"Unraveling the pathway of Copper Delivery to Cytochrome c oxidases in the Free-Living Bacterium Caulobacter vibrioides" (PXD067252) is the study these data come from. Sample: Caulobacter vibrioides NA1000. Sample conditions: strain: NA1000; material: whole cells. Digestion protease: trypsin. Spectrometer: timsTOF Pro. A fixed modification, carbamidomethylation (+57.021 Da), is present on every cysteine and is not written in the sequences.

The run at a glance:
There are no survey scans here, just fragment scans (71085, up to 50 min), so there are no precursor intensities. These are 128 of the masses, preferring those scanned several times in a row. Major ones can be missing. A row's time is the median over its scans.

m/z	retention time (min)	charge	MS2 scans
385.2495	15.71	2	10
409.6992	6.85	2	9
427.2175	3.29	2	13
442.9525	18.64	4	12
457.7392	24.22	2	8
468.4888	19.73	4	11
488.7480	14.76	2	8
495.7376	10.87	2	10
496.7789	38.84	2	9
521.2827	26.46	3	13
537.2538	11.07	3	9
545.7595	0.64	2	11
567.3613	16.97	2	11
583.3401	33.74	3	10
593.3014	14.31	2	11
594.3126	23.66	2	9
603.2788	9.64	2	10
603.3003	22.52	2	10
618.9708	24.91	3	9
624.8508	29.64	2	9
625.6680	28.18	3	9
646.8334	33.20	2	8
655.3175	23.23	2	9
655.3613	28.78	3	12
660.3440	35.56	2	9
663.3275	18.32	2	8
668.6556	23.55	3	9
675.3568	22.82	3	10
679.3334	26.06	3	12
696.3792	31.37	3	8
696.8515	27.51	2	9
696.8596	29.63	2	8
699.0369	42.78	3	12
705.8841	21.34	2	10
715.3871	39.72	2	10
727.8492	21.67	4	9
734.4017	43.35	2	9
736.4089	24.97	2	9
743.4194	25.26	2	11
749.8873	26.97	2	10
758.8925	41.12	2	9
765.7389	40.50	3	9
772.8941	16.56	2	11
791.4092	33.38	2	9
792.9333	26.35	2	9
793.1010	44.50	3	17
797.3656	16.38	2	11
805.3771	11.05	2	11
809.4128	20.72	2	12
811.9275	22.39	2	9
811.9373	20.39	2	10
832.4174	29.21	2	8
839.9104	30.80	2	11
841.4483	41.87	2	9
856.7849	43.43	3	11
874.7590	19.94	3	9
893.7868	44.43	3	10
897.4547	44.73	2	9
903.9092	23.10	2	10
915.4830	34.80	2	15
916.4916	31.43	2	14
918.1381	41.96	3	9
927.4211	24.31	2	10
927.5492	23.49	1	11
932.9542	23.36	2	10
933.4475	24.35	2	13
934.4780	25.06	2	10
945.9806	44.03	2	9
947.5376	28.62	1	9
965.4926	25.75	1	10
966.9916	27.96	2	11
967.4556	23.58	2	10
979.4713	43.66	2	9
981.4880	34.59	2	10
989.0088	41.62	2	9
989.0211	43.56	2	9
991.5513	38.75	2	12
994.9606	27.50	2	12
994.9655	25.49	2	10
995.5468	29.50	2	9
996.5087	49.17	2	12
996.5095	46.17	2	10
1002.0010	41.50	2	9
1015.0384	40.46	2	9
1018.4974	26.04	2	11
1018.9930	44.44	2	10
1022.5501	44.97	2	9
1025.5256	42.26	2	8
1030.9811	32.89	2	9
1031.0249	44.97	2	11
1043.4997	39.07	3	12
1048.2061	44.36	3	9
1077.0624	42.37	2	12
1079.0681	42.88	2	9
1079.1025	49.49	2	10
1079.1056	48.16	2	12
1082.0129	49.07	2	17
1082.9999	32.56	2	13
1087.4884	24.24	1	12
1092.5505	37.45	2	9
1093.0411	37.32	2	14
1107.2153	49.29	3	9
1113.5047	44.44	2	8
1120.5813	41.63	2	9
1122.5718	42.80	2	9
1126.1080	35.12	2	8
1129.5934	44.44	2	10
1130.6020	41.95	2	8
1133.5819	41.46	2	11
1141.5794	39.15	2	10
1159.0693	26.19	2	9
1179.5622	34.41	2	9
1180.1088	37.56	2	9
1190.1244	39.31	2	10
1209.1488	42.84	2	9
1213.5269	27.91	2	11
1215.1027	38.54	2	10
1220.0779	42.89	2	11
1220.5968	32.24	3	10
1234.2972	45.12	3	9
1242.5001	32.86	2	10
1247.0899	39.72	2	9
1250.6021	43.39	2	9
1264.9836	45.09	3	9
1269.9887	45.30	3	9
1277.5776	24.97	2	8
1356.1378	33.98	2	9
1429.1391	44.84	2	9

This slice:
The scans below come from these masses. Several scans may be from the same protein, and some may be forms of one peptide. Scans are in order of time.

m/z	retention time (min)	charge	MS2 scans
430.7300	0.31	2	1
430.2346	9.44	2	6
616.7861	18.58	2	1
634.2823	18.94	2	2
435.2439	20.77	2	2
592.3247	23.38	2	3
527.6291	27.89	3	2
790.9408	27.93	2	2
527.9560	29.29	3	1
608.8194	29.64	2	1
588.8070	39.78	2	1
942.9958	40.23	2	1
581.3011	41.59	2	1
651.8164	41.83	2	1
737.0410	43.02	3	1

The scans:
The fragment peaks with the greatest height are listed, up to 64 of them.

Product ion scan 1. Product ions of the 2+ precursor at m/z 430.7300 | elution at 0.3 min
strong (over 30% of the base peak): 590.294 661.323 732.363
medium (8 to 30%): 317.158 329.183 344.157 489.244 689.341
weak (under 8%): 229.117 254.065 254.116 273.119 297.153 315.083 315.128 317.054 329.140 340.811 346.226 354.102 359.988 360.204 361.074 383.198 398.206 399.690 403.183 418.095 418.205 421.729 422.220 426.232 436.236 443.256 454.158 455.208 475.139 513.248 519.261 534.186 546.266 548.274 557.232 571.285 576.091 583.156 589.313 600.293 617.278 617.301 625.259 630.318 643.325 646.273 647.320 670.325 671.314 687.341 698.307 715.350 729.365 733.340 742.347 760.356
ID: KAATAGADR
Posterior probability: 98%
Protein: M16 family peptidase (CCNA_02661, A0A0H3CB39)
Fragment ions:
  732.363 y8
  661.323 y7
  590.294 y6
  489.244 y5
  344.157 y3-NH3
  643.325 y7-H2O
  315.128 int(AGAD)
  422.220 prec-NH3 2+
  443.256 b5
  421.729 prec-H2O 2+
  418.205 y4
  426.232 b5-NH3
  273.119 y2-NH3
  715.350 y8-NH3

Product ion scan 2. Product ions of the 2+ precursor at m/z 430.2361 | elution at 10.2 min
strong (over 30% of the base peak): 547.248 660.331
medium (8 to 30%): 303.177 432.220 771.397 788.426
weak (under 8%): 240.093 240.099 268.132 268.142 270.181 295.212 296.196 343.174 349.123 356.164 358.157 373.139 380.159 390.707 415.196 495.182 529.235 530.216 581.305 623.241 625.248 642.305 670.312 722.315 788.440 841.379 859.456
ID: AKLDEQR
Posterior probability: 99%
Protein: M16 family peptidase (CCNA_02661, A0A0H3CB39)
Fragment ions:
  660.331 y5
  547.248 y4
  432.220 y3
  788.426 y6
  303.177 y2
  771.397 y6-NH3
  530.216 y4-NH3
  295.212 b3-H2O
  529.235 y4-H2O
  415.196 y3-NH3
  296.196 b3-NH3

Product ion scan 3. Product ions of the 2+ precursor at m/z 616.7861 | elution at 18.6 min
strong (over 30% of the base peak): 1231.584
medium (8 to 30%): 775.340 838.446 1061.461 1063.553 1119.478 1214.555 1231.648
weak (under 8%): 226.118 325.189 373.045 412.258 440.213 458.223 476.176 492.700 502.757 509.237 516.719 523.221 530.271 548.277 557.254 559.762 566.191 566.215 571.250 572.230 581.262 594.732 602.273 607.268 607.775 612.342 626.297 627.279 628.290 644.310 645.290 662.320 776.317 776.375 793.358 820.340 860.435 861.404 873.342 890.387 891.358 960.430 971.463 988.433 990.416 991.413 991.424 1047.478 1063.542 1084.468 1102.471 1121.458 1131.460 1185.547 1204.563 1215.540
ID: LGATDMNGTT[Dehydrated]NR
Posterior probability: 25%
Lower-ranked matches: LGATDMNGT[Dehydrated]TNR (prob. 25%); LGATD[Dehydrated]MNGTTNR (prob. 20%); LGAT[Dehydrated]DMNGTTNR (prob. 15%); something else (prob. 15%)
The peaks do not settle the modification site.
Protein: M16 family peptidase (CCNA_02661, A0A0H3CB39)
Fragment ions for the leading candidate:
  1119.478 y11
  775.340 y7
  644.310 y6
  991.424 y9
  607.775 prec-H2O 2+
  1102.471 y11-NH3
  523.221 y10-NH3 2+
  440.213 b5-H2O
  571.250 b6-H2O
  890.387 y8
  458.223 b5
  873.342 y8-NH3
  530.271 y5
  626.297 y6-H2O
  325.189 b4-H2O
  627.279 y6-NH3

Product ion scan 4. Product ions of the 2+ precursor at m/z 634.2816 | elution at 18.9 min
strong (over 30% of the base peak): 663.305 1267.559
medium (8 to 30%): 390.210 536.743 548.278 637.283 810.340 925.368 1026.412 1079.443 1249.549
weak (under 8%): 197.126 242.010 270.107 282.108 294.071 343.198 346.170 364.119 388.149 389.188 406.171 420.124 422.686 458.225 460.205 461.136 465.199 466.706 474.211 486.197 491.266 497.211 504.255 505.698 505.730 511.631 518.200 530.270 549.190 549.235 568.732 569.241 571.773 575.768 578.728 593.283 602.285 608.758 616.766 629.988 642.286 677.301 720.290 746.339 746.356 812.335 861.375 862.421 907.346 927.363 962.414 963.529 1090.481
ID: LGATDM[Oxidation]N[Deamidated]GTTNR
Posterior probability: 99%
Protein: M16 family peptidase (CCNA_02661, A0A0H3CB39)
Fragment ions:
  1267.559 prec
  663.305 y6
  1026.412 y9
  548.278 y5
  925.368 y8
  810.340 y7
  1079.443 y10-H2O
  390.210 y3
  458.225 b5
  602.285 prec-CH4SO 2+
  568.732 y11-H2O 2+
  907.346 y8-H2O
  861.375 y8-CH4SO
  549.235 y10 2+
  720.290 b7
  530.270 y5-H2O
  746.339 y7-CH4SO
  962.414 y9-CH4SO
  364.119 int(TDM[Oxidation])
  343.198 b4
  1090.481 y11-CH4SO

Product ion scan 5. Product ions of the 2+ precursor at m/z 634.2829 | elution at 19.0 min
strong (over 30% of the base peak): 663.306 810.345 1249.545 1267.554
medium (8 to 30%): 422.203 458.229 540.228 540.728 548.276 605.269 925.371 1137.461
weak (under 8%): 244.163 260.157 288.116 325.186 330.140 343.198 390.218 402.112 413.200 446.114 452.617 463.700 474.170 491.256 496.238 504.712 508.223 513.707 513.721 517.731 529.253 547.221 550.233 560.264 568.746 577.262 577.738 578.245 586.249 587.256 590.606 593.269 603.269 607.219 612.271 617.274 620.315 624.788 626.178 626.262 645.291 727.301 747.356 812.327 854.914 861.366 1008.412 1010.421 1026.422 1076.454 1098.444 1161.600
Same precursor as scan 4 and at about the same time. The peaks in common include that scan's b4, b5, y5, y6, y7, y8 and y9.
ID: LGATDM[Oxidation]N[Deamidated]GTTNR
Posterior probability: 99%
Protein: M16 family peptidase (CCNA_02661, A0A0H3CB39)
Fragment ions:
  1267.554 prec
  663.306 y6
  810.345 y7
  548.276 y5
  925.371 y8
  540.728 y10-H2O 2+ isotope
  1137.461 y11-NH3
  458.229 b5
  605.269 b6
  540.228 y10-H2O 2+
  578.245 y11 2+ isotope
  491.256 y4
  577.738 y11 2+
  343.198 b4
  568.746 y11-H2O 2+
  504.712 y9-H2O 2+
  861.366 y8-CH4SO
  1026.422 y9
  325.186 b4-H2O
  587.256 b6-H2O
  513.707 y9 2+
  645.291 y6-H2O
  1008.412 y9-H2O
  577.262 a6

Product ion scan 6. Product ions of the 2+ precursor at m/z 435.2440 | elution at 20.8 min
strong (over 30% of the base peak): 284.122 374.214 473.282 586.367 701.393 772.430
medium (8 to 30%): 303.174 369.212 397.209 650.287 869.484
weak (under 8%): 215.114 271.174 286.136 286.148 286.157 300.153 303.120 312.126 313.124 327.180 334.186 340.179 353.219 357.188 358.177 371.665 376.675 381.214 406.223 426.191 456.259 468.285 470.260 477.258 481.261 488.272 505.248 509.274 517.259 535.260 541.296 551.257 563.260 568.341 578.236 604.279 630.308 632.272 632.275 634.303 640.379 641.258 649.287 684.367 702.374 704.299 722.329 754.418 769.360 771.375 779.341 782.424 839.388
ID: PADLVAAGR
Posterior probability: 99%
Protein: M16 family peptidase (CCNA_02661, A0A0H3CB39)
Fragment ions:
  772.430 y8
  701.393 y7
  586.367 y6
  473.282 y5
  284.122 b3
  374.214 y4
  397.209 b4
  869.484 prec
  369.212 a4
  303.174 y3
  357.188 y4-NH3
  456.259 y5-NH3
  286.148 y3-NH3
  684.367 y7-NH3
  300.153 int(ADL)
  754.418 y8-H2O
  215.114 y2-NH3

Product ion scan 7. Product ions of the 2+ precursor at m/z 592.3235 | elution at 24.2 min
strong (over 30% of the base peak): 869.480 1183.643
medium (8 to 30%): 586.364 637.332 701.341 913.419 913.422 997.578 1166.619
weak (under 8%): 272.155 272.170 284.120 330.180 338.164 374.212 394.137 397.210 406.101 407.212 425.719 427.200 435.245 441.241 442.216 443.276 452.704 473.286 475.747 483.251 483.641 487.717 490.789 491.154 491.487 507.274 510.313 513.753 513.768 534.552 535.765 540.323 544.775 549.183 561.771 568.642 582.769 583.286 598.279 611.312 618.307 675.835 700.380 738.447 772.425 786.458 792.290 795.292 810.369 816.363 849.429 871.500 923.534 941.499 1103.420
Against scan 6, the neutral mass is about 314.16 Da heavier. Shared peaks include scan 6's y4, y5, y6 and y8. Shifted by that mass: that scan's b3 to 598.279 (b6 here).
ID: N[Deamidated]AKPADLVAAGR
Posterior probability: 95%
Protein: M16 family peptidase (CCNA_02661, A0A0H3CB39)
Fragment ions:
  1183.643 prec
  869.480 y9
  997.578 y10
  586.364 y6
  435.245 y9 2+
  473.286 y5
  772.425 y8
  598.279 b6
  374.212 y4
  397.210 b8-NH3 2+
  441.241 b9 2+
  483.251 b5
  490.789 y10-NH3 2+

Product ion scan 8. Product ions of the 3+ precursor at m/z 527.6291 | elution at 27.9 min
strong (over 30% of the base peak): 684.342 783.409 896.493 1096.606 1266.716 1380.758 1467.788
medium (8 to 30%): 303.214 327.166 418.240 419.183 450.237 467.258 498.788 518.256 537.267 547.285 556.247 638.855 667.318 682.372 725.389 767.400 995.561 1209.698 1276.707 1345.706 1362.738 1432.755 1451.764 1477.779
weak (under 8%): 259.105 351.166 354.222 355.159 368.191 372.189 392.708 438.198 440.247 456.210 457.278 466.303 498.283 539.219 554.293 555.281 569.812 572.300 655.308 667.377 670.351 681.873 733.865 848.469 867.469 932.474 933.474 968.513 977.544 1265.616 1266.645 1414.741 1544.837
ID: LSNGLTVIVHEDRK
Posterior probability: 99%
Protein: M16 family peptidase (CCNA_02661, A0A0H3CB39)
Fragment ions:
  1467.788 y13
  1096.606 y9
  1380.758 y12
  783.409 y6
  684.342 y5
  896.493 y7
  1266.716 y11
  725.389 y13-H2O 2+
  1209.698 y10
  547.285 y4
  303.214 y2
  418.240 y3
  995.561 y8
  1362.738 y12-H2O
  467.258 b5-H2O
  667.318 y5-NH3
  682.372 y12-NH3 2+
  498.283 y8 2+
  681.873 y12-H2O 2+
  667.377 b7-H2O
  259.105 int(SNG)
  372.189 b4
  355.159 b4-NH3
  977.544 y8-H2O

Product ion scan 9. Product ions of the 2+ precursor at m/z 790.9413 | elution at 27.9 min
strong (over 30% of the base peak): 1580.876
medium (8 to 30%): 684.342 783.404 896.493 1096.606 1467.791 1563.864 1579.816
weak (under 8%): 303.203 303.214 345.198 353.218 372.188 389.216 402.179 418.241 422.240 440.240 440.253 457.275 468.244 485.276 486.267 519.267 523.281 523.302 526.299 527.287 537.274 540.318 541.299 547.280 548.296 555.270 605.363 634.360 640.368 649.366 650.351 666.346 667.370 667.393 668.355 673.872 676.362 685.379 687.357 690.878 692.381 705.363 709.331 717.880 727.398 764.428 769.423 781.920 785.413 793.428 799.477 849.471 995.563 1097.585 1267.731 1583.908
The same neutral mass as scan 8, at another charge and at about the same time. The peaks in common include that scan's y3, y4, y5, y6, y7, y8, y9 and y13.
ID: LSNGLTVIVHEDRK
Posterior probability: 99%
Protein: M16 family peptidase (CCNA_02661, A0A0H3CB39)
Fragment ions:
  1580.876 prec
  1096.606 y9
  684.342 y5
  783.404 y6
  1467.791 y13
  896.493 y7
  995.563 y8
  303.214 y2
  457.275 a5
  485.276 b5
  685.379 b7
  372.188 b4
  468.244 b5-NH3
  690.878 y12 2+
  667.370 b7-H2O
  547.280 y4
  418.241 y3
  717.880 b13 2+
  605.363 y10 2+
  668.355 b7-NH3
  440.240 y7-NH3 2+

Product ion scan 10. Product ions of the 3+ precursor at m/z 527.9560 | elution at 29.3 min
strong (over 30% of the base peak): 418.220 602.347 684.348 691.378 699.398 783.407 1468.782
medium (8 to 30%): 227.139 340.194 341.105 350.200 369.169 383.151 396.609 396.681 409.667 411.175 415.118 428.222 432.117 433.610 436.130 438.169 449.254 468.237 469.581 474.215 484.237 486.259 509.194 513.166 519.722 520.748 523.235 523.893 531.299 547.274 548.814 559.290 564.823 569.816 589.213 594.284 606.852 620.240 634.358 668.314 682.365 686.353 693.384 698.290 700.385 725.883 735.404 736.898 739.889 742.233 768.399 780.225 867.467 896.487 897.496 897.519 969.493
ID: LSN[Deamidated]GLTVIVHEDRK
Posterior probability: 40%
Lower-ranked matches: something else (prob. 60%)
Protein: M16 family peptidase (CCNA_02661, A0A0H3CB39), if the peptide is right
Fragment ions:
  1468.782 y13
  783.407 y6
  691.378 y12 2+
  684.348 y5
  547.274 y4
  486.259 b5
  548.814 y9 2+
  682.365 y12-H2O 2+
  896.487 y7
  897.496 y7 isotope
  468.237 b5-H2O
  725.883 y13-H2O 2+

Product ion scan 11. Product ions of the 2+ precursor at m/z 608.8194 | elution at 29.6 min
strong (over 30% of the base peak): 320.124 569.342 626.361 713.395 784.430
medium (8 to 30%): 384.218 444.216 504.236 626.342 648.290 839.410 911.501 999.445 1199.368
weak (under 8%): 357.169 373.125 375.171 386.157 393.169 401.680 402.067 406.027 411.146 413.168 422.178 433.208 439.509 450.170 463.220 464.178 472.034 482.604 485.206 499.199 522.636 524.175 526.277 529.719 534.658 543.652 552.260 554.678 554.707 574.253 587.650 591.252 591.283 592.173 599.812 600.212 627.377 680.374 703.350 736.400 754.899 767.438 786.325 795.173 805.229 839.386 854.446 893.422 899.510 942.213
ID: FGDIASGPPVTR
Posterior probability: 85%
Lower-ranked matches: something else (prob. 15%)
Protein: M16 family peptidase (CCNA_02661, A0A0H3CB39)
Fragment ions:
  713.395 y7
  784.430 y8
  320.124 b3
  626.361 y6
  569.342 y5
  504.236 b5
  648.290 b7
  599.812 prec-H2O 2+
  526.277 y11-H2O 2+
  591.283 b6
  433.208 b4

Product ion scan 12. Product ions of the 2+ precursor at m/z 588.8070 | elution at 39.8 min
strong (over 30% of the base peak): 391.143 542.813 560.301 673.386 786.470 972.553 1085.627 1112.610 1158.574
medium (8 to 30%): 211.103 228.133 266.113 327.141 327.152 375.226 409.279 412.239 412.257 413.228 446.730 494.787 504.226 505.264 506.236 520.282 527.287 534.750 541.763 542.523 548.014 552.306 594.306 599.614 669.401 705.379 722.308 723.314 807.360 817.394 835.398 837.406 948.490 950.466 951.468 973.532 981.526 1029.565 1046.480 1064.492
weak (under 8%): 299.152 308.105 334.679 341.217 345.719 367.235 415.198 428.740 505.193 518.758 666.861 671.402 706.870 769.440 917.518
ID: M[Oxidation]GWLLNAIDK
Posterior probability: 99%
Protein: M16 family peptidase (CCNA_02661, A0A0H3CB39)
Fragment ions:
  673.386 y6
  786.470 y7
  391.143 b3
  560.301 y5
  972.553 y8
  375.226 y3
  504.226 b4
  412.257 int(LLNA)
  1029.565 y9
  341.217 int(LLN)
  769.440 y7-NH3

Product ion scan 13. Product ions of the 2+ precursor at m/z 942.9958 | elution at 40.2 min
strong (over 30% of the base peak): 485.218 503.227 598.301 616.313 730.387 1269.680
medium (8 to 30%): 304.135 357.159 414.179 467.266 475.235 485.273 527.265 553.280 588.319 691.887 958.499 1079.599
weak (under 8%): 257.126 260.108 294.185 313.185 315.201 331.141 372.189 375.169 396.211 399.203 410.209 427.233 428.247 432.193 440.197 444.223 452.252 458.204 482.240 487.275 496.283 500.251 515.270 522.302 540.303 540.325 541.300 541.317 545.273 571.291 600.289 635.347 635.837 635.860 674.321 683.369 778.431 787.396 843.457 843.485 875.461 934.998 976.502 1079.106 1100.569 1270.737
ID: GAMATALPTIDIPHTTFK
Posterior probability: 99%
Protein: M16 family peptidase (CCNA_02661, A0A0H3CB39)
Fragment ions:
  1269.680 y11
  598.301 b7-H2O
  730.387 y6
  616.313 b7
  503.227 b6
  485.218 b6-H2O
  958.499 y8
  588.319 a7
  691.887 y12 2+
  304.135 int(MAT)
  414.179 b5-H2O
  475.235 a6
  331.141 b4
  496.283 y4
  260.108 b3
  843.485 y7
  432.193 b5
  787.396 b16-H2O 2+
  375.169 int(AMAT)
  294.185 y2
  540.303 int(PTIDI)
  683.369 y12-NH3 2+
  635.347 y11 2+

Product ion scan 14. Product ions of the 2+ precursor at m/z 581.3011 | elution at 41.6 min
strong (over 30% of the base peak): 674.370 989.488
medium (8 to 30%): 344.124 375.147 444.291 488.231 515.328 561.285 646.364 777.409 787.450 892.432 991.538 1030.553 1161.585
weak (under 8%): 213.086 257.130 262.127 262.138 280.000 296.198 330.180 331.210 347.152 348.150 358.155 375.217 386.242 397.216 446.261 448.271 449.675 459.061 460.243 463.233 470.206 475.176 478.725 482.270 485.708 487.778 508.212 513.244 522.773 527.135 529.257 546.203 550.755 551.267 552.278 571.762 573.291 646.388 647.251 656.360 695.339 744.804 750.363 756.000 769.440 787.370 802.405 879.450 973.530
ID: MGWLLN[Deamidated]AIDK
Posterior probability: 99%
Protein: M16 family peptidase (CCNA_02661, A0A0H3CB39)
Fragment ions:
  674.370 y6
  561.285 y5
  787.450 y7
  375.147 b3
  1030.553 y9
  1161.585 prec
  488.231 b4
  262.138 y2
  446.261 y4
  973.530 y8
  347.152 a3
  769.440 y7-H2O
  656.360 y6-H2O
  787.370 b7
  375.217 y3

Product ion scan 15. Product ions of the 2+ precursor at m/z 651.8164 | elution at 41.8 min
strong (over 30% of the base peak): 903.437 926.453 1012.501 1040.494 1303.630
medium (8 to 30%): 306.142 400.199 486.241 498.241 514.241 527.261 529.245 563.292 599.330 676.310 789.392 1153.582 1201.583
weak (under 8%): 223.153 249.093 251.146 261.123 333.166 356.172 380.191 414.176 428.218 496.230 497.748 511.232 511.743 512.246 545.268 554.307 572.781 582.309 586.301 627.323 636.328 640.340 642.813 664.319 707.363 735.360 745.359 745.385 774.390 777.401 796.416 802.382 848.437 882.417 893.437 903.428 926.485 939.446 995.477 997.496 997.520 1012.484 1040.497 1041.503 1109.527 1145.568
ID: TGFAHLFEHLM
Posterior probability: 99%
Protein: M16 family peptidase (CCNA_02661, A0A0H3CB39)
Fragment ions:
  1040.494 b9
  903.437 b8
  1012.501 a9
  926.453 y7
  1153.582 b10
  527.261 int(HLFE)
  514.241 b5
  676.310 y5
  400.199 y3
  789.392 y6
  599.330 a6
  306.142 b3
  1201.583 y10
  529.245 y4
  627.323 b6
  414.176 int(FEH)
  1041.503 b9 isotope
  642.813 prec-H2O 2+
  774.390 b7
  997.496 y8
  496.230 b5-H2O
  572.781 y9 2+
  356.172 int(FAH)
  380.191 int(EHL)
  512.246 b9-H2O 2+ isotope
  511.743 b9-H2O 2+
  511.232 y4-H2O

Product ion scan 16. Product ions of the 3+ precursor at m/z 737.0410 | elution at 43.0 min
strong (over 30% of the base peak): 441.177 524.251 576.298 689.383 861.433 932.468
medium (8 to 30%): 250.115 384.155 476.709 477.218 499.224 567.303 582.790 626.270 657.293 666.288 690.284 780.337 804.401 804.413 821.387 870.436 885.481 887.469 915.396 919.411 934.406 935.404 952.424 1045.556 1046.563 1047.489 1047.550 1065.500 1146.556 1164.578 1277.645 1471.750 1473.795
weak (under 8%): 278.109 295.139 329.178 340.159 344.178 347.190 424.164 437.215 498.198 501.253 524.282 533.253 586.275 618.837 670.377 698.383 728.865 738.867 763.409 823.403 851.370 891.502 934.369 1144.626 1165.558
ID: NYYGPANATLVLAGDISAAEAK
Posterior probability: 99%
Protein: M16 family peptidase (CCNA_02661, A0A0H3CB39)
Fragment ions:
  861.433 y9
  932.468 y10
  689.383 y7
  576.298 y6
  441.177 b3
  1046.563 y11 isotope
  1045.556 y11
  250.115 a2
  935.404 b9-NH3
  1047.489 b10-H2O
  952.424 b9
  1277.645 b12
  1065.500 b10
  780.337 b7
  1164.578 b11
  804.413 y8
  934.406 b9-H2O
  666.288 b6
  384.155 int(YYG)
  1146.556 b11-H2O
  347.190 y3
  763.409 y16-H2O 2+
  340.159 int(GPAN)
  278.109 b2
  1144.626 y12
  851.370 b8
  498.198 b4
  329.178 y3-H2O

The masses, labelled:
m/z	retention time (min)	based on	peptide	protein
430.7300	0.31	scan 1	KAATAGADR	M16 family peptidase (A0A0H3CB39)
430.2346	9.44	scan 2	AKLDEQR	M16 family peptidase (A0A0H3CB39)
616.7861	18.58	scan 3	LGATDMNGTT[Dehydrated]NR (site uncertain)	M16 family peptidase (A0A0H3CB39)
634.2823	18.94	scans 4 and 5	LGATDM[Oxidation]N[Deamidated]GTTNR	M16 family peptidase (A0A0H3CB39)
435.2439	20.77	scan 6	PADLVAAGR	M16 family peptidase (A0A0H3CB39)
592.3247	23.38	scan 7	N[Deamidated]AKPADLVAAGR	M16 family peptidase (A0A0H3CB39)
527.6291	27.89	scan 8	LSNGLTVIVHEDRK	M16 family peptidase (A0A0H3CB39)
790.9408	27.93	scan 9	LSNGLTVIVHEDRK	M16 family peptidase (A0A0H3CB39)
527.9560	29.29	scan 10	LSN[Deamidated]GLTVIVHEDRK (only a guess)	M16 family peptidase (A0A0H3CB39), if the peptide is right
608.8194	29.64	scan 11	FGDIASGPPVTR	M16 family peptidase (A0A0H3CB39)
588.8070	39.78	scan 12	M[Oxidation]GWLLNAIDK	M16 family peptidase (A0A0H3CB39)
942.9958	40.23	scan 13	GAMATALPTIDIPHTTFK	M16 family peptidase (A0A0H3CB39)
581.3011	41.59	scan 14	MGWLLN[Deamidated]AIDK	M16 family peptidase (A0A0H3CB39)
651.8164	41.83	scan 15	TGFAHLFEHLM	M16 family peptidase (A0A0H3CB39)
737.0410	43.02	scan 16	NYYGPANATLVLAGDISAAEAK	M16 family peptidase (A0A0H3CB39)

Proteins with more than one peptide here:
- Scans 1, 2, 3, 4, 5, 6, 7, 8, 9, 11, 12, 13, 14, 15 and 16: 11 peptides of M16 family peptidase (CCNA_02661, A0A0H3CB39). These scans cover residues 48-79, 101-111, 129-140, 165-181, 239-260, 267-278, 448-459 and 478-486 of its 935 residues. Scan 10 may belong here too.